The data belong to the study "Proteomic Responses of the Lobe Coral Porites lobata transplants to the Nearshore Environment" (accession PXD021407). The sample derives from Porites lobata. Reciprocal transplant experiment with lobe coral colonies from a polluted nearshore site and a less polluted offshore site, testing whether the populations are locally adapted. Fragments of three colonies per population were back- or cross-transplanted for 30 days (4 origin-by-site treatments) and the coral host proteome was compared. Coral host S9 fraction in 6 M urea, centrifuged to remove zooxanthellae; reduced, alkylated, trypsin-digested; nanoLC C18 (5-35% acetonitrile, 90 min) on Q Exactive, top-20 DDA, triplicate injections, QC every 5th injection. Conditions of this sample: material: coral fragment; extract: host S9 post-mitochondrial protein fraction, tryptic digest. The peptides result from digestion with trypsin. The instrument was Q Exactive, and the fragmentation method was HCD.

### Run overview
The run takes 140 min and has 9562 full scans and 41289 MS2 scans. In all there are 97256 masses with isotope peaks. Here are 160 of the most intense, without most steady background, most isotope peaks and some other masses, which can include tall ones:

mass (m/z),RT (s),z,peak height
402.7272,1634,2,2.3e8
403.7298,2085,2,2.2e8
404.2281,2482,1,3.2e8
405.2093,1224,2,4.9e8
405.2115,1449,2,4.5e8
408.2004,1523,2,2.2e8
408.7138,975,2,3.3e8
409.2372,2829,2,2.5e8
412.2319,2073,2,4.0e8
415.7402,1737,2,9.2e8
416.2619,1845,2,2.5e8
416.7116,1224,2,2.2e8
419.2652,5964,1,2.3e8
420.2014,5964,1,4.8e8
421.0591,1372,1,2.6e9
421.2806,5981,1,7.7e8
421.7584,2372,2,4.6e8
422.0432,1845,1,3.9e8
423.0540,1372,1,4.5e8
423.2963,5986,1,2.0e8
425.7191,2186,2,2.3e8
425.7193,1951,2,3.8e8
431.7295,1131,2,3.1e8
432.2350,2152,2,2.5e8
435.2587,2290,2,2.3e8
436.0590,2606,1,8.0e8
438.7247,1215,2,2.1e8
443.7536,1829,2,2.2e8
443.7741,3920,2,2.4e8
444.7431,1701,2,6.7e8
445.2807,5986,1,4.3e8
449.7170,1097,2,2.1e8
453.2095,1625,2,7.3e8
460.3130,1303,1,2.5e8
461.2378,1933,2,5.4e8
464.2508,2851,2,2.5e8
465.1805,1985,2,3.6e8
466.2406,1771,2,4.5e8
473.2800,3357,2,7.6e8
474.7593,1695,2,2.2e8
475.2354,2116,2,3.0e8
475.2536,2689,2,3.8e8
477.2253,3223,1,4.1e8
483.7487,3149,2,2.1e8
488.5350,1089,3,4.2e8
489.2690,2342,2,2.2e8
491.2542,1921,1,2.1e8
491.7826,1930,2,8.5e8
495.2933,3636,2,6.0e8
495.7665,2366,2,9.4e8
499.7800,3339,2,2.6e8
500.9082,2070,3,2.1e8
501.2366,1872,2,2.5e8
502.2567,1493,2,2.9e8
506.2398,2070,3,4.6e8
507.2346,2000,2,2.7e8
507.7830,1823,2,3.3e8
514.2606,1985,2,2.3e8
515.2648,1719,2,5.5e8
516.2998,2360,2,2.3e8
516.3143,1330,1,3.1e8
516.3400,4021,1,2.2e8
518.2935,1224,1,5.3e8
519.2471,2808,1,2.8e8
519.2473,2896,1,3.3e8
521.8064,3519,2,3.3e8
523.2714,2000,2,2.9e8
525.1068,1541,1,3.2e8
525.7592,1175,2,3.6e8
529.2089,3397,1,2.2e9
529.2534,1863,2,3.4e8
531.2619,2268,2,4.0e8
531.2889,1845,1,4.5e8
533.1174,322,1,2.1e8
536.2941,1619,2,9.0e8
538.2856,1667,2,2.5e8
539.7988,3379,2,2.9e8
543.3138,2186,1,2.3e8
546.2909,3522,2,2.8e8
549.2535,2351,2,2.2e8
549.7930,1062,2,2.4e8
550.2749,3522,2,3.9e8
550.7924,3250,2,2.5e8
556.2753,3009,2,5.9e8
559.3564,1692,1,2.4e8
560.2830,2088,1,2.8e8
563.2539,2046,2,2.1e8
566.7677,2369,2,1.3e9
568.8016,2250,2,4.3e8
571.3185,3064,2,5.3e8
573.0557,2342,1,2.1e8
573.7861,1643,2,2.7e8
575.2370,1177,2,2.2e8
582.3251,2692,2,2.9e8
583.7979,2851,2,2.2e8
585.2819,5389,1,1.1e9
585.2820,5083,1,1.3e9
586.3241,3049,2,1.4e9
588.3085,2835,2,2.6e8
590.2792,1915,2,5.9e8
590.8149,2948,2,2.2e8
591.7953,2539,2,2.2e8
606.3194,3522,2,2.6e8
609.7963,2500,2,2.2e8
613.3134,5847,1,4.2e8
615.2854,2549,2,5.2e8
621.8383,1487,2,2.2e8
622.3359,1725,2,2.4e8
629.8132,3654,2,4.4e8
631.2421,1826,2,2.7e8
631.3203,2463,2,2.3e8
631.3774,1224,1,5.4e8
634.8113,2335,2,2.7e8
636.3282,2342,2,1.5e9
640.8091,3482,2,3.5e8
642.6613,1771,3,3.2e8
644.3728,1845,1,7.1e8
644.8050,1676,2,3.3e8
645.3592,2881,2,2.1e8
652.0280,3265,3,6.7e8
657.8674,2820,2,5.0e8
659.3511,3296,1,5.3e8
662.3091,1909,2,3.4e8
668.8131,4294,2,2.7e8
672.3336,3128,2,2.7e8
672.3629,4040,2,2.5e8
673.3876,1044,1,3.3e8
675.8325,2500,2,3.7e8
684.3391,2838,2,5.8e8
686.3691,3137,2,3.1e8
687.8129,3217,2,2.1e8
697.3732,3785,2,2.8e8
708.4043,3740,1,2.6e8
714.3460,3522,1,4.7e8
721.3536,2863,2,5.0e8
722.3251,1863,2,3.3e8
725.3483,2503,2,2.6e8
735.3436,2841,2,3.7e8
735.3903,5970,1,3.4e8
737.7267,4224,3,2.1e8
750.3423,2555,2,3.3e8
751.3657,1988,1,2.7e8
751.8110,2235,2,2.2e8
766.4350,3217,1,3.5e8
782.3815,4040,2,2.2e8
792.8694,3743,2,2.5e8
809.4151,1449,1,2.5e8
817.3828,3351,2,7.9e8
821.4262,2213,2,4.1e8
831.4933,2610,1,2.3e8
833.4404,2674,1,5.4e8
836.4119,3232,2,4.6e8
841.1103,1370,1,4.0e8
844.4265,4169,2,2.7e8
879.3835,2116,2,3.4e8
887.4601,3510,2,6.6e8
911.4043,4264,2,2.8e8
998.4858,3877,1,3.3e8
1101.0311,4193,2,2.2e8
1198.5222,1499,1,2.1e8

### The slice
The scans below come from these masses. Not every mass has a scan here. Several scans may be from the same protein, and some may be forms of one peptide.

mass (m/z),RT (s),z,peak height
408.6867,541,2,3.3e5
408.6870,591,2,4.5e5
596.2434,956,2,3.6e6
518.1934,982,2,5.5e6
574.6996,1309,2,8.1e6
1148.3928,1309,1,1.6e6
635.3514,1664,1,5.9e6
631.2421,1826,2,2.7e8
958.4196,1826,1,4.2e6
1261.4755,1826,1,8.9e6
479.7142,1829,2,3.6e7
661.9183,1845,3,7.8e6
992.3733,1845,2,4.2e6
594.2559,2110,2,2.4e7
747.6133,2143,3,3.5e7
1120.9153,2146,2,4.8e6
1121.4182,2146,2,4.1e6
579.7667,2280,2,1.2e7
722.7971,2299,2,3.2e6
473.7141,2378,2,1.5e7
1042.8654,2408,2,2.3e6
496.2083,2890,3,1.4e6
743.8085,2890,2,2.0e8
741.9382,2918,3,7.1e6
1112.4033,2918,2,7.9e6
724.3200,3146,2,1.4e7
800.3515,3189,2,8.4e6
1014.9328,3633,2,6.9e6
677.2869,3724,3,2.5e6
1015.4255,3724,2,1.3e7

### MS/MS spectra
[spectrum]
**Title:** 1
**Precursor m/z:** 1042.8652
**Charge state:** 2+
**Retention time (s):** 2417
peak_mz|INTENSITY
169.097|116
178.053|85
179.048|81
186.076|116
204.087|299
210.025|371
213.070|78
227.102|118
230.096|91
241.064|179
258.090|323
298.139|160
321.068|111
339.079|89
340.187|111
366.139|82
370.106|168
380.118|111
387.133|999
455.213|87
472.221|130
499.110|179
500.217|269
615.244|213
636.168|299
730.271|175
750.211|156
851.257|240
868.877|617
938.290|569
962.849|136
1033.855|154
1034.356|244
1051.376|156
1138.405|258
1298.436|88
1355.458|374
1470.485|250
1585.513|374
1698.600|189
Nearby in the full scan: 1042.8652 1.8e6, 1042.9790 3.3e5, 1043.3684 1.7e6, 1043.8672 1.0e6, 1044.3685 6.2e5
Annotation:
mz,ion
179.048,y1
227.102,PE internal
230.096,a2
258.090,b2
321.068,y2-H2O
339.079,y2
340.187,PEL internal
387.133,b3
455.213,PELD internal
472.221,a4
499.110,y3
500.217,b4
615.244,b5
636.168,y4
730.271,b6
750.211,y5
851.257,y6
938.290,y7
962.849,y16++
1033.855,parent-H2O++
1034.356,b9
1051.376,y8
1138.405,y9
1298.436,y10
1355.458,y11
1470.485,y12
1585.513,y13
1698.600,y14
Sequence: C(cam)PELDDGC(cam)SLSTNHC(cam)C(cam)C(cam) [0.99]

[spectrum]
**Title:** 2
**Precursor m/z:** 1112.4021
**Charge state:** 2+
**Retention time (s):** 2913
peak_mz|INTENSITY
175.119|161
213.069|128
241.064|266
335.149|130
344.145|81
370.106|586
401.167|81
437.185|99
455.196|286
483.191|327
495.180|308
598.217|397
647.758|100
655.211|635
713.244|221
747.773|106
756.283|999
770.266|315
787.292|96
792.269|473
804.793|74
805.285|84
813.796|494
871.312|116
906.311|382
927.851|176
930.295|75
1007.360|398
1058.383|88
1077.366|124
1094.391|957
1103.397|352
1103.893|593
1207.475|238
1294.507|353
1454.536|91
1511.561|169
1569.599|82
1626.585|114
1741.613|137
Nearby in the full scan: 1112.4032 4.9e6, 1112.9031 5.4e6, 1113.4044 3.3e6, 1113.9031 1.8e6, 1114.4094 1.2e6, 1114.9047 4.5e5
Annotation:
mz,ion
175.119,y1
213.069,a2
241.064,b2
335.149,y2
344.145,LDD internal
370.106,b3
401.167,LDDG internal
455.196,a4
483.191,b4
495.180,y3
598.217,b5
647.758,y10++
655.211,y4
713.244,b6
747.773,y12-NH3++
756.283,y12++
770.266,b7
792.269,y5
804.793,y13-H2O++
805.285,y13-NH3++
813.796,y13++
871.312,y14++
906.311,y6
927.851,y15++
930.295,b8
1007.360,y7
1077.366,y8-NH3
1094.391,y8
1103.397,parent-H2O++
1103.893,parent-NH3++
1207.475,y9
1294.507,y10
1454.536,y11
1511.561,y12
1569.599,b14
1626.585,y13
1741.613,y14
Sequence: C(pyrocam)PELDDGC(cam)SLSTNHC(cam)C(cam)C(cam)R [0.75]

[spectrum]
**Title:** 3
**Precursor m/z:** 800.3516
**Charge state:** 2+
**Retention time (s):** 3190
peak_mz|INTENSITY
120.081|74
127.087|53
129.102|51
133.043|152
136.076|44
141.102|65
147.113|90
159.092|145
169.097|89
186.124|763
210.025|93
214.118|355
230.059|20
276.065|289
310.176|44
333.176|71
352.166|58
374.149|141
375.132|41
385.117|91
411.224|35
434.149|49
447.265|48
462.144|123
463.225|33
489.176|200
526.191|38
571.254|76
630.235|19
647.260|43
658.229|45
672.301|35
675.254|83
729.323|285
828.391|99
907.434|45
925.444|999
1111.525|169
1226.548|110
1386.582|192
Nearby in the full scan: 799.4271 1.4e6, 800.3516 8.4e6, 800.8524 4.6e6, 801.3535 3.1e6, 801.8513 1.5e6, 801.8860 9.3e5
Annotation:
mz,ion
129.102,y1-H2O
133.043,imm(C(cam))
136.076,imm(Y)
147.113,y1
159.092,imm(W)
186.124,a2
214.118,b2
276.065,C(cam)D internal
310.176,y2
374.149,b3
375.132,VC(cam)D internal
411.224,y3
462.144,C(cam)DW internal
463.225,y8++
489.176,b4
571.254,y4
647.260,a5
658.229,b5-NH3
672.301,y5
675.254,b5
729.323,y6
828.391,y7
907.434,y8-H2O
925.444,y8
1111.525,y9
1226.548,y10
1386.582,y11
Sequence: NVC(cam)DWPVGTC(cam)TYK [0.99]

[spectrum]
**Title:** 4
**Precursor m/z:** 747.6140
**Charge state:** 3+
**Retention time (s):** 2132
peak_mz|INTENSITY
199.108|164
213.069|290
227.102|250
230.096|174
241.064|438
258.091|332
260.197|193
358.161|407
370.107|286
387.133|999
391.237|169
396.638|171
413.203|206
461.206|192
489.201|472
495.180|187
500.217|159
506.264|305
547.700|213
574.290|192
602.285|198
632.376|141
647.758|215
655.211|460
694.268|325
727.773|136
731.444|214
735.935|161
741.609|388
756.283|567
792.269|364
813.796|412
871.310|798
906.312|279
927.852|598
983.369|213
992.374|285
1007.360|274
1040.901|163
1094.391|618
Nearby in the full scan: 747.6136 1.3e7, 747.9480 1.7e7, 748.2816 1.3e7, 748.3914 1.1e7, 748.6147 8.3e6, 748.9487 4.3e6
Compared with scan 1, this peptide measures about 156.10 Da heavier. The peaks in common include scan 1's b2, b3 and b4. Moved by the same mass: scan 1's y2 to 495.180 (y3 here), y3 to 655.211 (y4 here), y4 to 792.269 (y5 here), y5 to 906.312 (y6 here), y6 to 1007.360 (y7 here).
Annotation:
mz,ion
199.108,PE-CO internal
227.102,PE internal
230.096,a2
258.091,b2
358.161,ELD internal
387.133,b3
396.638,y5++
495.180,y3
500.217,b4
547.700,y8++
647.758,y10++
655.211,y4
694.268,y17+++
727.773,y11++
741.609,parent-H2O+++
756.283,y12++
792.269,y5
813.796,y13++
871.310,y14++
906.312,y6
927.852,y15++
983.369,y16-H2O++
992.374,y16++
1007.360,y7
1040.901,y17++
1094.391,y8
Sequence: C(cam)PELDDGC(cam)SLSTNHC(cam)C(cam)C(cam)R [0.99]

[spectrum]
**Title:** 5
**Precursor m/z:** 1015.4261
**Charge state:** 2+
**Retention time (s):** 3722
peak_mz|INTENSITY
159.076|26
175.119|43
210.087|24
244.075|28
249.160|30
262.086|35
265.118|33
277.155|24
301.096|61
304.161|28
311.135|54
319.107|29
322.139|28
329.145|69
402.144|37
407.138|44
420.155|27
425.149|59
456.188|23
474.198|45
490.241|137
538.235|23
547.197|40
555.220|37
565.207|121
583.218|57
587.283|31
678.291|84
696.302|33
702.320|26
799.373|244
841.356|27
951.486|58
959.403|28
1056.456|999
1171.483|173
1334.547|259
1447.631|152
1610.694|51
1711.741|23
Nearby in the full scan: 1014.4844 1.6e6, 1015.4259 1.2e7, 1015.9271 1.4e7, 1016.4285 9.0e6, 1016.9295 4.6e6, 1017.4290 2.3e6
Annotation:
mz,ion
159.076,b2
175.119,y1
244.075,TC(cam)-H2O internal
249.160,YI-CO internal
262.086,TC(cam) internal
265.118,TY internal
277.155,YI internal
301.096,b3-H2O
304.161,y2
319.107,b3
402.144,b4-H2O
407.138,C(cam)TY-H2O internal
420.155,b4
425.149,C(cam)TY internal
490.241,y3
538.235,C(cam)TYI internal
555.220,a5
565.207,b5-H2O
583.218,b5
678.291,b6-H2O
696.302,b6
702.320,y5
799.373,y6
841.356,b7-H2O
959.403,y7
1056.456,y8
1171.483,y9
1334.547,y10
1447.631,y11
1610.694,y12
1711.741,y13
Sequence: GTC(cam)TYIYDPC(cam)PPDWER [0.99]

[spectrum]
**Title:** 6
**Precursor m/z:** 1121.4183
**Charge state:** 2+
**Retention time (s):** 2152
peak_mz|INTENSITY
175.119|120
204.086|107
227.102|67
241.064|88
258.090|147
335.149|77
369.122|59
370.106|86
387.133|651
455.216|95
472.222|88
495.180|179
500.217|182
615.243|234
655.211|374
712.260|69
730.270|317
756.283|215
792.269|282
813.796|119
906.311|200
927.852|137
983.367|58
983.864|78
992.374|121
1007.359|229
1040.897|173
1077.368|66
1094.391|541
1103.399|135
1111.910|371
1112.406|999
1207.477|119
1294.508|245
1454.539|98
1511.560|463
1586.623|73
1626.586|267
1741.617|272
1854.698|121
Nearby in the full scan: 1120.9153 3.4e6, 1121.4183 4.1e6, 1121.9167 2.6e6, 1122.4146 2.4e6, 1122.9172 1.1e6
Annotation:
mz,ion
175.119,y1
227.102,PE internal
258.090,b2
335.149,y2
369.122,b3-H2O
387.133,b3
455.216,PELD internal
472.222,a4
495.180,y3
500.217,b4
615.243,b5
655.211,y4
712.260,b6-H2O
730.270,b6
756.283,y12++
792.269,y5
813.796,y13++
906.311,y6
927.852,y15++
983.367,y16-H2O++
983.864,y16-NH3++
992.374,y16++
1007.359,y7
1040.897,y17++
1077.368,y8-NH3
1094.391,y8
1111.910,parent-H2O++
1112.406,parent-NH3++
1207.477,y9
1294.508,y10
1454.539,y11
1511.560,y12
1586.623,b14
1626.586,y13
1741.617,y14
1854.698,y15
Sequence: C(cam)PELDDGC(cam)SLSTNHC(cam)C(cam)C(cam)R isolated at M+1 [0.99]

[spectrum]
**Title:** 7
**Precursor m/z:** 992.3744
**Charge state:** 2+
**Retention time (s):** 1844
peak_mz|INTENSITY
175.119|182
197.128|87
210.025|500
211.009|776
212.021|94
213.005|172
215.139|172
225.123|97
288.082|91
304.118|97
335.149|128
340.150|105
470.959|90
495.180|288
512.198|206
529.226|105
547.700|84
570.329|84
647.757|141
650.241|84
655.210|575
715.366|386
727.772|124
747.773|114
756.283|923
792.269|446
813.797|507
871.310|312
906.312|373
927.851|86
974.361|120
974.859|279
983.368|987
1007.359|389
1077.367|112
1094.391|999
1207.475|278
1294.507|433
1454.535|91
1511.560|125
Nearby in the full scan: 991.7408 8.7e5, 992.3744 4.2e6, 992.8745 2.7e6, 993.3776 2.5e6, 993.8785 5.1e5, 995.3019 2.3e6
Relative to scan 4, this peptide measures about 257.09 Da lighter. The peaks in common include scan 4's y8, y8++, y10++, y11++, y12++, y13++, y14++ and y15++.
Annotation:
mz,ion
175.119,y1
215.139,a2
225.123,b2-H2O
288.082,DDG internal
335.149,y2
340.150,b3-H2O
495.180,y3
512.198,b5-H2O
547.700,y8++
647.757,y10++
655.210,y4
727.772,y11++
747.773,y12-NH3++
756.283,y12++
792.269,y5
813.797,y13++
871.310,y14++
906.312,y6
927.851,y15++
983.368,parent-H2O++
1007.359,y7
1077.367,y8-NH3
1094.391,y8
1207.475,y9
1294.507,y10
1454.535,y11
1511.560,y12
Sequence: ELDDGC(cam)SLSTNHC(cam)C(cam)C(cam)R [0.99]

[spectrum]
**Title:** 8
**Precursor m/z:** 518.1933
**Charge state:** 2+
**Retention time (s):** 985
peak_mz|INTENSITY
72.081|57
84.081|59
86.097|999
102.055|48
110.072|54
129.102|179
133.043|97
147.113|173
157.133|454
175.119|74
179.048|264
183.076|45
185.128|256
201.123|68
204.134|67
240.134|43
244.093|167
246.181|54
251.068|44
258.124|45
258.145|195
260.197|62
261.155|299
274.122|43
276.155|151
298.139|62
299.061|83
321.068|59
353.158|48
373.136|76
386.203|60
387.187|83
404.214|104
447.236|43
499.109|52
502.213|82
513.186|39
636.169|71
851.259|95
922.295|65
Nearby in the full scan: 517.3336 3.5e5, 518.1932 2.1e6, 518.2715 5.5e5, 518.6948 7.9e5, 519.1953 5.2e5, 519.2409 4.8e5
Annotation:
mz,ion
86.097,imm(L/I)
110.072,imm(H)
133.043,imm(C(cam))
157.133,a2
179.048,y1
185.128,b2
321.068,y2-H2O
353.158,TNH internal
499.109,y3
513.186,TNHC(cam) internal
636.169,y4
851.259,y6
922.295,y7
Sequence: LATNHC(cam)C(cam)C(cam) [0.99]

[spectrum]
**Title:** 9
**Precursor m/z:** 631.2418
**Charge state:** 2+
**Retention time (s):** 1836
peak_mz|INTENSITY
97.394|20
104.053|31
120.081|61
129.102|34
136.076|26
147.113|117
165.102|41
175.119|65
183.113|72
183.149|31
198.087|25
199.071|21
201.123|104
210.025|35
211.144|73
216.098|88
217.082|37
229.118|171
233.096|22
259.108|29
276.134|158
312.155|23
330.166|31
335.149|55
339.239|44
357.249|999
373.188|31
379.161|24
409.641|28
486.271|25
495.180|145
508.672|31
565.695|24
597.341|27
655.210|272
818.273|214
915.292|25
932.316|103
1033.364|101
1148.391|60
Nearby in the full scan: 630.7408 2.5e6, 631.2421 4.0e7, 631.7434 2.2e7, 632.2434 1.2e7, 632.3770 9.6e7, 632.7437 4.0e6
Annotation:
mz,ion
136.076,imm(Y)
175.119,y1
198.087,TN-H2O internal
199.071,DT-H2O internal
201.123,a2
216.098,TN internal
217.082,DT internal
229.118,b2
312.155,b3-H2O
330.166,b3
335.149,y2
379.161,TNY internal
409.641,y5++
495.180,y3
508.672,y7-NH3++
565.695,y8-H2O++
655.210,y4
818.273,y5
915.292,y6-NH3
932.316,y6
1033.364,y7
1148.391,y8
Sequence: LDTNYC(cam)C(cam)C(cam)R [0.99]

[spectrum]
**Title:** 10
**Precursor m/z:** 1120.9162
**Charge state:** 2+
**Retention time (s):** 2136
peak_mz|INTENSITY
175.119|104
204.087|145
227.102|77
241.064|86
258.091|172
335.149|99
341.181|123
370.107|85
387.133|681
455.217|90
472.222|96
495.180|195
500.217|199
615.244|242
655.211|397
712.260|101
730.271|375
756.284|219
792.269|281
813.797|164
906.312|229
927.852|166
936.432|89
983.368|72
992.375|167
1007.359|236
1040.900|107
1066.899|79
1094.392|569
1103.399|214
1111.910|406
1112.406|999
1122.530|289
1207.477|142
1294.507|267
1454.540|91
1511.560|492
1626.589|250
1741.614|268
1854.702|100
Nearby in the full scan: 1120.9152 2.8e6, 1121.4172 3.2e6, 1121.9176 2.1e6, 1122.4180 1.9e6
Same neutral mass as scan 4, in a different charge state and at about the same time. Shared peaks include scan 4's y6, y7, y8, y12++, y13++, y15++, y16++ and y17++.
Annotation:
mz,ion
175.119,y1
227.102,PE internal
258.091,b2
335.149,y2
387.133,b3
455.217,PELD internal
472.222,a4
495.180,y3
500.217,b4
615.244,b5
655.211,y4
712.260,b6-H2O
730.271,b6
756.284,y12++
792.269,y5
813.797,y13++
906.312,y6
927.852,y15++
983.368,y16-H2O++
992.375,y16++
1007.359,y7
1040.900,y17++
1094.392,y8
1111.910,parent-H2O++
1112.406,parent-NH3++
1207.477,y9
1294.507,y10
1454.540,y11
1511.560,y12
1626.589,y13
1741.614,y14
1854.702,y15
Sequence: C(cam)PELDDGC(cam)SLSTNHC(cam)C(cam)C(cam)R [0.99]

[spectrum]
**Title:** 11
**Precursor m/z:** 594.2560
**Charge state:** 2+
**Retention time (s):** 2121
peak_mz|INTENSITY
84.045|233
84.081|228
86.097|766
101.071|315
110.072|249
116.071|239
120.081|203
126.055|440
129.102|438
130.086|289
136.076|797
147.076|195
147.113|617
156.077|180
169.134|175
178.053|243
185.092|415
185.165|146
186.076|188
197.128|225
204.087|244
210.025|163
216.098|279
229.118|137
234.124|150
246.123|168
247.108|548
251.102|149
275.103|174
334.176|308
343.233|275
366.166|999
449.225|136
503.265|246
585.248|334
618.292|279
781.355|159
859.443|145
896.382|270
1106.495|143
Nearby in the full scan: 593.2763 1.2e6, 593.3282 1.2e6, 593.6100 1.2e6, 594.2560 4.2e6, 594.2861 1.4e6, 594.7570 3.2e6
Annotation:
mz,ion
84.045,imm(Q-NH3)
84.081,imm(K-NH3)
101.071,a1
129.102,y1-H2O
130.086,y1-NH3
136.076,imm(Y)
147.113,y1
275.103,b2-NH3
343.233,y3
503.265,y4
585.248,parent-H2O++
618.292,y5
781.355,y6
896.382,y7
Sequence: QYDYDC(cam)PVK [0.99]

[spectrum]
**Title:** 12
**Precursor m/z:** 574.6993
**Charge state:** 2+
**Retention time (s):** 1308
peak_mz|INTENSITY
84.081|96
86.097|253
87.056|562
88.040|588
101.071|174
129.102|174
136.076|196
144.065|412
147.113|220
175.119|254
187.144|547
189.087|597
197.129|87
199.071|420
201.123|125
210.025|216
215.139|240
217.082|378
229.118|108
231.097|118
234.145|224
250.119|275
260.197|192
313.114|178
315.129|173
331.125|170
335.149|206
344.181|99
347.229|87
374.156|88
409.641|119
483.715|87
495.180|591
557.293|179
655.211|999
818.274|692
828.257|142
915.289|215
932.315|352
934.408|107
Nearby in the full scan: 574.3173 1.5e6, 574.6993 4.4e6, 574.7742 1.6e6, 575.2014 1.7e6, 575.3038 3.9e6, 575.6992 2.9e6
Compared with scan 9, the neutral mass is about 113.09 Da lighter. Shared peaks include scan 9's y1, y2, y3, y4, y5, y5++ and y6. Moved by the same mass: that scan's b3 to 217.082 (b2 here).
Annotation:
mz,ion
87.056,imm(N)
88.040,a1
136.076,imm(Y)
175.119,y1
189.087,a2
199.071,b2-H2O
217.082,b2
313.114,b3-H2O
331.125,b3
335.149,y2
409.641,y5++
495.180,y3
655.211,y4
818.274,y5
915.289,y6-NH3
932.315,y6
Sequence: DTNYC(cam)C(cam)C(cam)R [0.99]

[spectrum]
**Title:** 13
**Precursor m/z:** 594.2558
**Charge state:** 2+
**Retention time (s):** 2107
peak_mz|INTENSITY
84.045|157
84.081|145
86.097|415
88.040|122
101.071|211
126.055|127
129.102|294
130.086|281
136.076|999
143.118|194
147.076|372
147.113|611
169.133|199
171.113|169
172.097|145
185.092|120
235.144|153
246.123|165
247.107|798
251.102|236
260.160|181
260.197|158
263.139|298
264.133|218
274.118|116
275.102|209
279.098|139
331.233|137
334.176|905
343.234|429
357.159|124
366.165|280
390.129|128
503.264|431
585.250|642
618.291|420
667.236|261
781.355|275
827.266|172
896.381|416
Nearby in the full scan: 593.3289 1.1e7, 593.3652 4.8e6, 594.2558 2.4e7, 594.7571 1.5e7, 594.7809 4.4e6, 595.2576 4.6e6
Same precursor as scan 11 and at about the same time. Recurring here: scan 11's y1, y3, y4, y5, y6 and y7.
Annotation:
mz,ion
84.045,imm(Q-NH3)
84.081,imm(K-NH3)
88.040,imm(D)
101.071,a1
129.102,y1-H2O
130.086,y1-NH3
136.076,imm(Y)
147.113,y1
251.102,YD-CO internal
264.133,a2
274.118,b2-H2O
275.102,b2-NH3
279.098,YD internal
343.234,y3
357.159,C(cam)PV internal
390.129,b3-NH3
503.264,y4
585.250,parent-H2O++
618.291,y5
667.236,b5-H2O
781.355,y6
827.266,b6-H2O
896.381,y7
Sequence: QYDYDC(cam)PVK [0.99]

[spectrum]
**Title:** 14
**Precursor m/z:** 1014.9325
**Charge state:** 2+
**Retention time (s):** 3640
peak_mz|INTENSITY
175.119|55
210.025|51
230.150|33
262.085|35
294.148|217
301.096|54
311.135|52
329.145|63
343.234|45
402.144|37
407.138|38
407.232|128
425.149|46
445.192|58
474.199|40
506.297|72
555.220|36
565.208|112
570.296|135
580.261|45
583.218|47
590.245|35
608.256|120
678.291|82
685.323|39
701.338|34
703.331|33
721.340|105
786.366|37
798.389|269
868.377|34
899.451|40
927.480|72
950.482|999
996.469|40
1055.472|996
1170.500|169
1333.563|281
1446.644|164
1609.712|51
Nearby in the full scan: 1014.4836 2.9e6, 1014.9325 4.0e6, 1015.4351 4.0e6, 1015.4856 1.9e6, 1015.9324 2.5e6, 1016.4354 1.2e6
Annotation:
mz,ion
175.119,y1
262.085,TC(cam) internal
301.096,b3-H2O
402.144,b4-H2O
407.138,C(cam)TY-H2O internal
425.149,C(cam)TY internal
555.220,a5
565.208,b5-H2O
583.218,b5
678.291,b6-H2O
701.338,y5
798.389,y6
1055.472,y8
1170.500,y9
1333.563,y10
1446.644,y11
1609.712,y12
Sequence: GTC(cam)TYIYDPC(cam)PPNWER [0.99]

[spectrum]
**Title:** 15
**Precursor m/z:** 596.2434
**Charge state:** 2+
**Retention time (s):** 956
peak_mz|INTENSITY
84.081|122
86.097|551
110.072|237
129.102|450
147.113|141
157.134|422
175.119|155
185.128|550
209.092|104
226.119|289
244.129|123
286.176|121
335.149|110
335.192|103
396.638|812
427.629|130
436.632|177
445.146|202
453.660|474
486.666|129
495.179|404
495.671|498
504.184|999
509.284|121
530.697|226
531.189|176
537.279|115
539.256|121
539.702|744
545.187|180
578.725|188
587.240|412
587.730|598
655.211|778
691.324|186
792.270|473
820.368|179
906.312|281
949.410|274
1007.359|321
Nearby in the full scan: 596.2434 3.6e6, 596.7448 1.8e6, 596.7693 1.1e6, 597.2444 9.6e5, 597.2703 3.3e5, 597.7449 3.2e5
Compared with scan 8, the neutral mass is about 156.10 Da heavier. Shared peaks include that scan's b2. Shifted by that mass: scan 8's y1 to 335.149 (y2 here), y3 to 655.211 (y4 here), y4 to 792.270 (y5 here), y6 to 1007.359 (y7 here).
Annotation:
mz,ion
86.097,imm(L/I)
110.072,imm(H)
157.134,a2
175.119,y1
185.128,b2
286.176,b3
335.149,y2
396.638,y5++
445.146,y6-NH3++
453.660,y6++
495.179,y3
495.671,y7-NH3++
504.184,y7++
509.284,a5
530.697,y8-H2O++
531.189,y8-NH3++
537.279,b5
539.702,y8++
587.240,parent-H2O++
587.730,parent-NH3++
655.211,y4
792.270,y5
906.312,y6
1007.359,y7
Sequence: LATNHC(cam)C(cam)C(cam)R [0.99]

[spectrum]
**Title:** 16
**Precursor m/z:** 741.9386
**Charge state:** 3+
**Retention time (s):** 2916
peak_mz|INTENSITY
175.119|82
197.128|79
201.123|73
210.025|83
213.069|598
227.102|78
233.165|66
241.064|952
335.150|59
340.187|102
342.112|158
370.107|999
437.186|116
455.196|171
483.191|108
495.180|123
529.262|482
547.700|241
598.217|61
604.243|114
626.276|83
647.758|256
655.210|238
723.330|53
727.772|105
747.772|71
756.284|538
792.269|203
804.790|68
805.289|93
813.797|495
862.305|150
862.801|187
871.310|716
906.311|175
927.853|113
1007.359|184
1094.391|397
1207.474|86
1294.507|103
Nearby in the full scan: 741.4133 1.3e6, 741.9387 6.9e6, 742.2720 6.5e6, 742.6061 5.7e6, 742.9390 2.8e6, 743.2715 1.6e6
Relative to scan 10, this peptide measures about 17.02 Da lighter. Shared peaks include that scan's y6, y7, y8, y9, y10, y12++, y13++ and y15++. Moved by the same mass: scan 10's b2 to 241.064, b3 to 370.107, b4 to 483.191, b5 to 598.217.
Annotation:
mz,ion
175.119,y1
201.123,SL internal
213.069,a2
227.102,PE internal
241.064,b2
335.150,y2
340.187,PEL internal
342.112,a3
370.107,b3
455.196,a4
483.191,b4
495.180,y3
547.700,y8++
598.217,b5
604.243,y9++
647.758,y10++
655.210,y4
727.772,y11++
747.772,y12-NH3++
756.284,y12++
792.269,y5
804.790,y13-H2O++
805.289,y13-NH3++
813.797,y13++
862.305,y14-H2O++
862.801,y14-NH3++
871.310,y14++
906.311,y6
927.853,y15++
1007.359,y7
1094.391,y8
1207.474,y9
1294.507,y10
Sequence: C(pyrocam)PELDDGC(cam)SLSTNHC(cam)C(cam)C(cam)R [0.75]

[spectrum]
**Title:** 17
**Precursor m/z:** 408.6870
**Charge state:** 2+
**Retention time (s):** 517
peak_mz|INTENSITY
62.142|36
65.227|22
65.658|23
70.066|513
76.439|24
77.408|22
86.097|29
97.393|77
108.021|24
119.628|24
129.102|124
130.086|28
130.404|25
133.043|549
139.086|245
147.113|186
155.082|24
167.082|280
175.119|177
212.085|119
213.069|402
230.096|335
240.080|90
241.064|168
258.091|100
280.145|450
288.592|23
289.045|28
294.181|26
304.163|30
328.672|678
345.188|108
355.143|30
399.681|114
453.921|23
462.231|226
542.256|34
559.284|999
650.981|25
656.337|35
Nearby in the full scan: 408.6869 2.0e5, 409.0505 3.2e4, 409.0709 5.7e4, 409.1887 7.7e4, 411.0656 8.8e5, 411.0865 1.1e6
Annotation:
mz,ion
70.066,imm(P)
133.043,a1
155.082,PG internal
175.119,y1
230.096,a2
240.080,b2-H2O
258.091,b2
280.145,y5++
304.163,y2
328.672,y6++
355.143,b3
399.681,parent-H2O++
462.231,y4
542.256,y5-NH3
559.284,y5
656.337,y6
Sequence: C(cam)PPGTER [0.98]

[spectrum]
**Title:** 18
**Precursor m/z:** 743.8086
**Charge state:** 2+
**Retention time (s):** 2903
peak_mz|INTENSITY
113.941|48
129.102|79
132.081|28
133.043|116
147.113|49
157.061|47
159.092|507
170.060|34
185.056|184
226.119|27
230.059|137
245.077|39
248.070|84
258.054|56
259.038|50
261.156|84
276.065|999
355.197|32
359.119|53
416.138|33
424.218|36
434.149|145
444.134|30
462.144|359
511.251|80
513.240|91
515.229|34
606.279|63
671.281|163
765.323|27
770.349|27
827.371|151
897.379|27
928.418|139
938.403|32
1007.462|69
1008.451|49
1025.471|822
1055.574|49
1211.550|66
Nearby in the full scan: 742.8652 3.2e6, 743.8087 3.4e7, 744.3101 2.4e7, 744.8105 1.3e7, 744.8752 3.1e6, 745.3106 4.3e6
Annotation:
mz,ion
129.102,y1-H2O
133.043,a1
147.113,y1
159.092,imm(W)
248.070,a2
258.054,b2-H2O
261.156,y2
276.065,b2
355.197,PTGV internal
424.218,y3
434.149,a3
444.134,b3-H2O
462.144,b3
511.251,y4
513.240,y9++
515.229,PTGVC(cam) internal
606.279,y10++
671.281,y5
770.349,y6
827.371,y7
928.418,y8
1007.462,y9-H2O
1008.451,y9-NH3
1025.471,y9
1211.550,y10
Sequence: C(cam)DWPTGVC(cam)SYNK [0.99]

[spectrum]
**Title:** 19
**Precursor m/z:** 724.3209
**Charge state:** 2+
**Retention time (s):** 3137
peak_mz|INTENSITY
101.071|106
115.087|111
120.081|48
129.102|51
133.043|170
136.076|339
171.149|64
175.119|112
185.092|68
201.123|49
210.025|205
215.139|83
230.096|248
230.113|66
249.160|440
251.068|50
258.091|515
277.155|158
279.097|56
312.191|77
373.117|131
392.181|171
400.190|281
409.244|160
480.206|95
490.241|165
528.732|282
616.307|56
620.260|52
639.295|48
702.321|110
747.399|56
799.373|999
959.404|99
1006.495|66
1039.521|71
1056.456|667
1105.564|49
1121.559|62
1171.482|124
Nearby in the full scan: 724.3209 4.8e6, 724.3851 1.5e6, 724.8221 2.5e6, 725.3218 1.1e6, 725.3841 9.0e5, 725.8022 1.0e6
Relative to scan 5, the neutral mass is about 582.21 Da lighter. Shared peaks include that scan's y1, y3, y5, y6, y7, y8 and y9.
Annotation:
mz,ion
133.043,imm(C(cam))
136.076,imm(Y)
175.119,y1
230.096,PC(cam)-CO internal
249.160,a2
258.091,PC(cam) internal
277.155,b2
279.097,YD internal
373.117,DPC(cam) internal
392.181,b3
400.190,y6++
480.206,y7++
490.241,y3
528.732,y8++
702.321,y5
799.373,y6
959.404,y7
1056.456,y8
1171.482,y9
Sequence: IYDPC(cam)PPDWER [0.99]

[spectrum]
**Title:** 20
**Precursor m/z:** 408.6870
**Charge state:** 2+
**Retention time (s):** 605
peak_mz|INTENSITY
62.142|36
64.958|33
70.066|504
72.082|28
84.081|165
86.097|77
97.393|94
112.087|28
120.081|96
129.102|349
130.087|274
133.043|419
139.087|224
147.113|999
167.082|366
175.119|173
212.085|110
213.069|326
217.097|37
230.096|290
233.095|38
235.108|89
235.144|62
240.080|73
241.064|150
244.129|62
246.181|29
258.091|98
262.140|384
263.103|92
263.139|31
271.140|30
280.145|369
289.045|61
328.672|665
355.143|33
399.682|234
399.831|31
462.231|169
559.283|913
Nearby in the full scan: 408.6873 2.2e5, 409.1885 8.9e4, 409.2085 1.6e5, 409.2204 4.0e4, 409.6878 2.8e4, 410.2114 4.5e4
The same precursor as scan 17. Shared peaks include that scan's b2, b3, y1, y4, y5, y5++ and y6++.
Annotation:
mz,ion
70.066,imm(P)
112.087,imm(R-NH3)
133.043,a1
175.119,y1
230.096,a2
240.080,b2-H2O
258.091,b2
271.140,y5-H2O++
280.145,y5++
328.672,y6++
355.143,b3
399.682,parent-H2O++
462.231,y4
559.283,y5
Sequence: C(cam)PPGTER [0.90]

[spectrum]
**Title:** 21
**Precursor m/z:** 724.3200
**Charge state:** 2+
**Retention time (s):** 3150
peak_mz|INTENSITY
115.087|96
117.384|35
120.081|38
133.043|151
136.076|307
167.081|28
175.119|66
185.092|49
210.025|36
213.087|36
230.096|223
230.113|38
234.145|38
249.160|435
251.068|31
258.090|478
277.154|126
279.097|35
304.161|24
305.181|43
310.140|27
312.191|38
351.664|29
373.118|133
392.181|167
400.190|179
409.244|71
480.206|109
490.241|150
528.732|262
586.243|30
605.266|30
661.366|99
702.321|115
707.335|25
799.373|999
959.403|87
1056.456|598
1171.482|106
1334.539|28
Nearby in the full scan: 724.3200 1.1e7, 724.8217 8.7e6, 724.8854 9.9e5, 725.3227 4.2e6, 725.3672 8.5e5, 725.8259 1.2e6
The same precursor as scan 19 and at about the same time. Recurring here: scan 19's y5, y6, y6++, y7, y7++, y8, y8++ and y9.
Annotation:
mz,ion
133.043,imm(C(cam))
136.076,imm(Y)
175.119,y1
185.092,DP-CO internal
213.087,DP internal
230.096,PC(cam)-CO internal
249.160,a2
258.090,PC(cam) internal
277.154,b2
279.097,YD internal
304.161,y2
310.140,PPD internal
351.664,y5++
373.118,DPC(cam) internal
392.181,b3
400.190,y6++
480.206,y7++
490.241,y3
528.732,y8++
586.243,y9++
605.266,y4
702.321,y5
799.373,y6
959.403,y7
1056.456,y8
1171.482,y9
1334.539,y10
Sequence: IYDPC(cam)PPDWER [0.99]

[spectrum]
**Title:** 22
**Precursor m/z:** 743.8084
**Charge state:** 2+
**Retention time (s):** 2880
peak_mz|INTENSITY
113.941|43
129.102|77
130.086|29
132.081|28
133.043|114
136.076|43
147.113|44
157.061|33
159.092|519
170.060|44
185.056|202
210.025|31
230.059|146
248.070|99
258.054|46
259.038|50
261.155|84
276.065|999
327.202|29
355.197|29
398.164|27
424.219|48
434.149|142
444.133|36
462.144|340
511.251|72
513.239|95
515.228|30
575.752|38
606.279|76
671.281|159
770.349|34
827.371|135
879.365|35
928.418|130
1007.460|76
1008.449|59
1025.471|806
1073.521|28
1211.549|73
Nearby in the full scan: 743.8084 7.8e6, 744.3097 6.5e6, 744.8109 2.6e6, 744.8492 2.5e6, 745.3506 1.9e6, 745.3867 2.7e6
The same precursor as scan 18 and at about the same time. Shared peaks include scan 18's y5, y6, y7, y8, y9, y9++, y10 and y10++.
Annotation:
mz,ion
129.102,y1-H2O
130.086,y1-NH3
133.043,a1
136.076,imm(Y)
147.113,y1
159.092,imm(W)
248.070,a2
258.054,b2-H2O
261.155,y2
276.065,b2
355.197,PTGV internal
424.219,y3
434.149,a3
444.133,b3-H2O
462.144,b3
511.251,y4
513.239,y9++
515.228,PTGVC(cam) internal
606.279,y10++
671.281,y5
770.349,y6
827.371,y7
928.418,y8
1007.460,y9-H2O
1008.449,y9-NH3
1025.471,y9
1211.549,y10
Sequence: C(cam)DWPTGVC(cam)SYNK [0.99]

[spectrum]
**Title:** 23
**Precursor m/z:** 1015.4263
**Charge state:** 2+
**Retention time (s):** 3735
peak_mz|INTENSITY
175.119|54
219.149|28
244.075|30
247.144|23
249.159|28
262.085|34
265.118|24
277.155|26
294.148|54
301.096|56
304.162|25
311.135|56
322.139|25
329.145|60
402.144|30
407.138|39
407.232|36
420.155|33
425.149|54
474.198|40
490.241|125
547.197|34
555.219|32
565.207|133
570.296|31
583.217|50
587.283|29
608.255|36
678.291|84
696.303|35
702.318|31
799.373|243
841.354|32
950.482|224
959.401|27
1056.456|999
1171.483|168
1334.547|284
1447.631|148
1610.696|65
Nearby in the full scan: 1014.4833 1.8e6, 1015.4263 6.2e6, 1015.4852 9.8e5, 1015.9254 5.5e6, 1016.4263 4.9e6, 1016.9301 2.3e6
Same precursor as scan 5 and at about the same time. The peaks in common include that scan's y5, y6, y7, y8, y9, y10, y11 and y12.
Annotation:
mz,ion
175.119,y1
244.075,TC(cam)-H2O internal
249.159,YI-CO internal
262.085,TC(cam) internal
265.118,TY internal
277.155,YI internal
301.096,b3-H2O
304.162,y2
402.144,b4-H2O
407.138,C(cam)TY-H2O internal
420.155,b4
425.149,C(cam)TY internal
490.241,y3
555.219,a5
565.207,b5-H2O
583.217,b5
678.291,b6-H2O
696.303,b6
702.318,y5
799.373,y6
841.354,b7-H2O
959.401,y7
1056.456,y8
1171.483,y9
1334.547,y10
1447.631,y11
1610.696,y12
Sequence: GTC(cam)TYIYDPC(cam)PPDWER [0.99]

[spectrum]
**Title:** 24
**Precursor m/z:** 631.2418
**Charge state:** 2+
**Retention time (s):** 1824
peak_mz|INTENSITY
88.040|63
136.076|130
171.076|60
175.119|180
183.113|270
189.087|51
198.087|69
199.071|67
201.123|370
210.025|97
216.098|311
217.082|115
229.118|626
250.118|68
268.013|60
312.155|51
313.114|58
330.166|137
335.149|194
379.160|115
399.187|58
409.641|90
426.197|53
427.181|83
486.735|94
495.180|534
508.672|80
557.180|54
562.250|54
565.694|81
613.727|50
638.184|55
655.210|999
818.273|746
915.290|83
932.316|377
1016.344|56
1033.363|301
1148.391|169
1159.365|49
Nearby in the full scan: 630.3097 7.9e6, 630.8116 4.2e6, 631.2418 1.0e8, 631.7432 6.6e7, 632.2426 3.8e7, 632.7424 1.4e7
Same precursor as scan 9 and at about the same time. The peaks in common include that scan's y2, y3, y4, y5, y5++, y6, y7 and y8.
Annotation:
mz,ion
88.040,imm(D)
136.076,imm(Y)
175.119,y1
189.087,DT-CO internal
198.087,TN-H2O internal
199.071,DT-H2O internal
201.123,a2
216.098,TN internal
217.082,DT internal
229.118,b2
312.155,b3-H2O
330.166,b3
335.149,y2
379.160,TNY internal
409.641,y5++
426.197,b4-H2O
427.181,b4-NH3
495.180,y3
508.672,y7-NH3++
565.694,y8-H2O++
638.184,y4-NH3
655.210,y4
818.273,y5
915.290,y6-NH3
932.316,y6
1016.344,y7-NH3
1033.363,y7
1148.391,y8
Sequence: LDTNYC(cam)C(cam)C(cam)R [0.99]

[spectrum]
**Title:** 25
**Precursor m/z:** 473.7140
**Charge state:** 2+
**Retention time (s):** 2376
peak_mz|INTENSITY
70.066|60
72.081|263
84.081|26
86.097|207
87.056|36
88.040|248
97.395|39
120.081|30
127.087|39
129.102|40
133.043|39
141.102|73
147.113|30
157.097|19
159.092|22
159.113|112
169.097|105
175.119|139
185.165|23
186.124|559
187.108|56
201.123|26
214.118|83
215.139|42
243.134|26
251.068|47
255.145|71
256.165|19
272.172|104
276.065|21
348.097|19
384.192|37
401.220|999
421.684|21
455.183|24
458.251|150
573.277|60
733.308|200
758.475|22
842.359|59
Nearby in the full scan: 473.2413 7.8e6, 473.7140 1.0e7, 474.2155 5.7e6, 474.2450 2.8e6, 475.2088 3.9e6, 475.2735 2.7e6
Annotation:
mz,ion
70.066,imm(P)
72.081,imm(V)
87.056,a1
88.040,imm(D)
133.043,imm(C(cam))
159.092,imm(W)
175.119,y1
186.124,a2
214.118,b2
255.145,y2-NH3
272.172,y2
276.065,C(cam)D internal
458.251,y3
573.277,y4
733.308,y5
Sequence: NVC(cam)DWPR [0.99]

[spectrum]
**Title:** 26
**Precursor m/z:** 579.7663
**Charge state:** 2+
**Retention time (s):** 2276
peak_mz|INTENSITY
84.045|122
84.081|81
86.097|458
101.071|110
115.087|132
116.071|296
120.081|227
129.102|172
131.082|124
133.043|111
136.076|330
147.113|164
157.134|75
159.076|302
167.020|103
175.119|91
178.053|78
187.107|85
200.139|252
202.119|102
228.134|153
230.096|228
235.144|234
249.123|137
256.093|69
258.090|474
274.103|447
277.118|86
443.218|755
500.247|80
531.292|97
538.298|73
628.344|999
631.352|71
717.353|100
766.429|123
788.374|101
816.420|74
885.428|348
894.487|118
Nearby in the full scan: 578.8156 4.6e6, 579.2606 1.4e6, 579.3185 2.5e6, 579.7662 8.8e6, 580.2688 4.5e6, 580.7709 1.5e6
Annotation:
mz,ion
84.081,imm(K-NH3)
129.102,y1-H2O
131.082,a2
133.043,imm(C(cam))
147.113,y1
159.076,b2
230.096,PC(cam)-CO internal
256.093,b3-H2O
258.090,PC(cam) internal
274.103,b3
443.218,y7++
531.292,y4
628.344,y5
788.374,y6
885.428,y7
Sequence: TGDPC(cam)PPTWK [0.99]

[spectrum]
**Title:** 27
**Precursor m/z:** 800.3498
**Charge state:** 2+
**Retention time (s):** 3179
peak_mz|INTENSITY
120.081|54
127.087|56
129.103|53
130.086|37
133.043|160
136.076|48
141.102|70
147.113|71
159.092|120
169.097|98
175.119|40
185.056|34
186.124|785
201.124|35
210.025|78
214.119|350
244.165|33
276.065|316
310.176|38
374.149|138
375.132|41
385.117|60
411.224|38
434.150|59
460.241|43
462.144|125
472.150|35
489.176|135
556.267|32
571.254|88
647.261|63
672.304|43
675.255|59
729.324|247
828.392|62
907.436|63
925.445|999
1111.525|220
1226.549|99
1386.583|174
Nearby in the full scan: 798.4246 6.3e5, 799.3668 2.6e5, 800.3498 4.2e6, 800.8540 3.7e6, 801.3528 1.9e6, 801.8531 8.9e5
The same precursor as scan 3 and at about the same time. The peaks in common include scan 3's y4, y5, y6, y7, y8, y9, y10 and y11.
Annotation:
mz,ion
129.103,y1-H2O
130.086,y1-NH3
133.043,imm(C(cam))
136.076,imm(Y)
147.113,y1
159.092,imm(W)
186.124,a2
214.119,b2
276.065,C(cam)D internal
310.176,y2
374.149,b3
375.132,VC(cam)D internal
411.224,y3
462.144,C(cam)DW internal
472.150,b4-NH3
489.176,b4
556.267,y9++
571.254,y4
647.261,a5
672.304,y5
675.255,b5
729.324,y6
828.392,y7
907.436,y8-H2O
925.445,y8
1111.525,y9
1226.549,y10
1386.583,y11
Sequence: NVC(cam)DWPVGTC(cam)TYK [0.99]

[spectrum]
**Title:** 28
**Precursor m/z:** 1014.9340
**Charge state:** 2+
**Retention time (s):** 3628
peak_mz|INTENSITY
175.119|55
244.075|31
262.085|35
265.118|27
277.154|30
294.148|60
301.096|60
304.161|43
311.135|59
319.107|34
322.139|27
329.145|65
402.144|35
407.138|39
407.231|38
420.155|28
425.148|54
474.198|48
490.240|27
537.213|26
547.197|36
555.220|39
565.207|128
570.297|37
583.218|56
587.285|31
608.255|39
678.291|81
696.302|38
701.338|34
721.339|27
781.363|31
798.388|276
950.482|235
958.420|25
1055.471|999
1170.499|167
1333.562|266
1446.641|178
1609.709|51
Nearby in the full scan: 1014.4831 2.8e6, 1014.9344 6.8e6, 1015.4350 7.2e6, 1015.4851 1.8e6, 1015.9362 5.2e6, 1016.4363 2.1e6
The same precursor as scan 14 and at about the same time. Recurring here: that scan's y1, y5, y6, y8, y9, y10, y11 and y12.
Annotation:
mz,ion
175.119,y1
244.075,TC(cam)-H2O internal
262.085,TC(cam) internal
265.118,TY internal
277.154,YI internal
301.096,b3-H2O
304.161,y2
319.107,b3
402.144,b4-H2O
407.138,C(cam)TY-H2O internal
420.155,b4
425.148,C(cam)TY internal
490.240,y3
555.220,a5
565.207,b5-H2O
583.218,b5
678.291,b6-H2O
696.302,b6
701.338,y5
781.363,y6-NH3
798.388,y6
958.420,y7
1055.471,y8
1170.499,y9
1333.562,y10
1446.641,y11
1609.709,y12
Sequence: GTC(cam)TYIYDPC(cam)PPNWER [0.99]

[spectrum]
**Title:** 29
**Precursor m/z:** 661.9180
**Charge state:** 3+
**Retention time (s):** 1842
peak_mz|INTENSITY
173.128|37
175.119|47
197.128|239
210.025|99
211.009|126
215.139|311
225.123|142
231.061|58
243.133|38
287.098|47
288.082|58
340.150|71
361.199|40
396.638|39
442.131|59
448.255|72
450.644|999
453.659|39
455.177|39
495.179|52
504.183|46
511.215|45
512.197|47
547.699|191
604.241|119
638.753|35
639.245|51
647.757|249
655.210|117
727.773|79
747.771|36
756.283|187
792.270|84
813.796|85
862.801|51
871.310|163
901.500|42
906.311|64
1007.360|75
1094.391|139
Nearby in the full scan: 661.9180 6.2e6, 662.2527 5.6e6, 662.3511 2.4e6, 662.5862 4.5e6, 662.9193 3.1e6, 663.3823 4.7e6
The same neutral mass as scan 7, in a different charge state and at about the same time. The peaks in common include scan 7's y7, y8, y8++, y10++, y11++, y12++, y13++ and y14++.
Annotation:
mz,ion
175.119,y1
215.139,a2
225.123,b2-H2O
231.061,DD internal
243.133,b2
288.082,DDG internal
340.150,b3-H2O
396.638,y5++
453.659,y6++
455.177,b4-H2O
495.179,y3
504.183,y7++
512.197,b5-H2O
547.699,y8++
604.241,y9++
638.753,y10-H2O++
639.245,y10-NH3++
647.757,y10++
655.210,y4
727.773,y11++
747.771,y12-NH3++
756.283,y12++
792.270,y5
813.796,y13++
862.801,y14-NH3++
871.310,y14++
906.311,y6
1007.360,y7
1094.391,y8
Sequence: ELDDGC(cam)SLSTNHC(cam)C(cam)C(cam)R [0.99]

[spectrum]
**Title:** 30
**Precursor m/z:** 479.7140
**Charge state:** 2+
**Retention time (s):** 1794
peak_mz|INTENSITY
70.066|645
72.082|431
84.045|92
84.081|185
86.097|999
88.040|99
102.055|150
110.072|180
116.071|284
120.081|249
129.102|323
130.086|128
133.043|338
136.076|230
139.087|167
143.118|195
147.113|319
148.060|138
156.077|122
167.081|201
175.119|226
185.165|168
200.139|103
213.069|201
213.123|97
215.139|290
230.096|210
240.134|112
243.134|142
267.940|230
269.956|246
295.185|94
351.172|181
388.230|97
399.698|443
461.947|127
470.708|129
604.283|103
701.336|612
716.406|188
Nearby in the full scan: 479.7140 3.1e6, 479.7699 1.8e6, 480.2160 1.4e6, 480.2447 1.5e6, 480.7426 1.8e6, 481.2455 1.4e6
Annotation:
mz,ion
70.066,imm(P)
84.045,imm(E-H2O)
102.055,imm(E)
133.043,a1
175.119,y1
230.096,a2
351.172,y5++
399.698,y6++
470.708,parent-H2O++
604.283,y4
701.336,y5
Sequence: C(cam)PPNWER [0.95]

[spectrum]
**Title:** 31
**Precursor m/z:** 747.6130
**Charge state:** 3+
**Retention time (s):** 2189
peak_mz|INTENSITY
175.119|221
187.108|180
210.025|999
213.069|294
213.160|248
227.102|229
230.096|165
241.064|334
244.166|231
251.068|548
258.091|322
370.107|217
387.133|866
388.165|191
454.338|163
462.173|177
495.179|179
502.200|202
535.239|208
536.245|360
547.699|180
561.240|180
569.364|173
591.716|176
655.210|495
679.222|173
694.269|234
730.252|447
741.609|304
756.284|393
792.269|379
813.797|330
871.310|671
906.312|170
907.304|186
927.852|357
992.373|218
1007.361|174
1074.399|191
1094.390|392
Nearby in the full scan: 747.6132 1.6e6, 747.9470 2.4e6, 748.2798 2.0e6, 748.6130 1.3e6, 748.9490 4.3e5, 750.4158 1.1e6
Same neutral mass as scan 10, at another charge. Shared peaks include that scan's y5, y6, y7, y8, y12++, y13++, y15++ and y16++.
Annotation:
mz,ion
175.119,y1
227.102,PE internal
230.096,a2
258.091,b2
387.133,b3
495.179,y3
547.699,y8++
655.210,y4
694.269,y17+++
741.609,parent-H2O+++
756.284,y12++
792.269,y5
813.797,y13++
871.310,y14++
906.312,y6
927.852,y15++
992.373,y16++
1007.361,y7
1094.390,y8
Sequence: C(cam)PELDDGC(cam)SLSTNHC(cam)C(cam)C(cam)R [0.99]

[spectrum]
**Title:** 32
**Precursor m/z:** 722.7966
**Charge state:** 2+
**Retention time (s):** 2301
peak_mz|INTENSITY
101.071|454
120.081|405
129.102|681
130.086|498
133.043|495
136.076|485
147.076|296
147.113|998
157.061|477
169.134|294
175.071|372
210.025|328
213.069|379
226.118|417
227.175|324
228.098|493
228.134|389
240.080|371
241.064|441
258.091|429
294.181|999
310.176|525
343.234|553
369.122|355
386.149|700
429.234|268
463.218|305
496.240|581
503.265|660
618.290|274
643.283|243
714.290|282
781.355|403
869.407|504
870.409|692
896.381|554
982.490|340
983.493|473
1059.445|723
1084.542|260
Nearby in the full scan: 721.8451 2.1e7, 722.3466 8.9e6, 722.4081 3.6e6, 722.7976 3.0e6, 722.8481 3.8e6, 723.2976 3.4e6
Relative to scan 11, this peptide measures about 257.08 Da heavier. The peaks in common include that scan's y1, y3, y4, y5, y6 and y7.
Annotation:
mz,ion
101.071,imm(Q)
129.102,y1-H2O
130.086,y1-NH3
133.043,a1
136.076,imm(Y)
147.113,y1
226.118,PQ internal
240.080,b2-H2O
258.091,b2
343.234,y3
369.122,b3-NH3
386.149,b3
503.265,y4
618.290,y5
714.290,parent-NH3++
781.355,y6
896.381,y7
1059.445,y8
Sequence: C(cam)PQYDYDC(cam)PVK [0.99]

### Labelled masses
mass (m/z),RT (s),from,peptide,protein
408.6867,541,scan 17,C(cam)PPGTER,Uncharacterized protein (A0ABN8Q3T8)
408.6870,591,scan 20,C(cam)PPGTER,Uncharacterized protein (A0ABN8Q3T8)
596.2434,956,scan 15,LATNHC(cam)C(cam)C(cam)R,Uncharacterized protein (A0ABN8Q3T8)
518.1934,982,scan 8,LATNHC(cam)C(cam)C(cam),Uncharacterized protein (A0ABN8Q3T8)
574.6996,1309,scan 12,DTNYC(cam)C(cam)C(cam)R,Uncharacterized protein (A0ABN8Q3T8)
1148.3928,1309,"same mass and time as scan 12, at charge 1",DTNYC(cam)C(cam)C(cam)R,Uncharacterized protein (A0ABN8Q3T8)
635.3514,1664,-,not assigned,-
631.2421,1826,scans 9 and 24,LDTNYC(cam)C(cam)C(cam)R,Uncharacterized protein (A0ABN8Q3T8)
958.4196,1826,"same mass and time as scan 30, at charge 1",C(cam)PPNWER,Uncharacterized protein (A0ABN8Q3T8)
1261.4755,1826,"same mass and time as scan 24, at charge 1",LDTNYC(cam)C(cam)C(cam)R,Uncharacterized protein (A0ABN8Q3T8)
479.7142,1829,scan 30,C(cam)PPNWER,Uncharacterized protein (A0ABN8Q3T8)
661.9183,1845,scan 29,ELDDGC(cam)SLSTNHC(cam)C(cam)C(cam)R,Uncharacterized protein (A0ABN8Q3T8)
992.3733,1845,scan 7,ELDDGC(cam)SLSTNHC(cam)C(cam)C(cam)R,Uncharacterized protein (A0ABN8Q3T8)
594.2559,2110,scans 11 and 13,QYDYDC(cam)PVK,Uncharacterized protein (A0ABN8Q3T8)
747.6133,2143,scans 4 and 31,C(cam)PELDDGC(cam)SLSTNHC(cam)C(cam)C(cam)R,Uncharacterized protein (A0ABN8Q3T8)
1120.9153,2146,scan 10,C(cam)PELDDGC(cam)SLSTNHC(cam)C(cam)C(cam)R,Uncharacterized protein (A0ABN8Q3T8)
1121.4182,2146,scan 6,C(cam)PELDDGC(cam)SLSTNHC(cam)C(cam)C(cam)R isolated at M+1,Uncharacterized protein (A0ABN8Q3T8)
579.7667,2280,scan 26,TGDPC(cam)PPTWK,Uncharacterized protein (A0ABN8Q3T8)
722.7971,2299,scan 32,C(cam)PQYDYDC(cam)PVK,Uncharacterized protein (A0ABN8Q3T8)
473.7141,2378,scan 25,NVC(cam)DWPR,Uncharacterized protein (A0ABN8Q3T8)
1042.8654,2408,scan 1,C(cam)PELDDGC(cam)SLSTNHC(cam)C(cam)C(cam),Uncharacterized protein (A0ABN8Q3T8)
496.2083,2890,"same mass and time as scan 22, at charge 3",C(cam)DWPTGVC(cam)SYNK,Uncharacterized protein (A0ABN8Q3T8)
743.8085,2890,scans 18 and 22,C(cam)DWPTGVC(cam)SYNK,Uncharacterized protein (A0ABN8Q3T8)
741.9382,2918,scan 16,C(pyrocam)PELDDGC(cam)SLSTNHC(cam)C(cam)C(cam)R (uncertain),"Uncharacterized protein (A0ABN8Q3T8), if the peptide is right"
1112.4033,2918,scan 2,C(pyrocam)PELDDGC(cam)SLSTNHC(cam)C(cam)C(cam)R (uncertain),"Uncharacterized protein (A0ABN8Q3T8), if the peptide is right"
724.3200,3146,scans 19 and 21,IYDPC(cam)PPDWER,Uncharacterized protein (A0ABN8Q3T8)
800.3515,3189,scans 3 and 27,NVC(cam)DWPVGTC(cam)TYK,a variant or close relative of Uncharacterized protein (A0ABN8Q3T8)
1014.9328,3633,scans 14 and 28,GTC(cam)TYIYDPC(cam)PPNWER,Uncharacterized protein (A0ABN8Q3T8)
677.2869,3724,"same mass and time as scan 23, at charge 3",GTC(cam)TYIYDPC(cam)PPDWER,Uncharacterized protein (A0ABN8Q3T8)
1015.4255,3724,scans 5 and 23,GTC(cam)TYIYDPC(cam)PPDWER,Uncharacterized protein (A0ABN8Q3T8)

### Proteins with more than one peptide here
- Scans 1, 3, 4, 5, 6, 7, 8, 9, 10, 11, 12, 13, 14, 15, 17, 18, 19, 20, 21, 22, 23, 24, 25, 26, 27, 28, 29, 30, 31 and 32: 18 peptides of Uncharacterized protein (PLOB_00001912, A0ABN8Q3T8) or of its close relatives. Scans 2 and 16 may belong here too.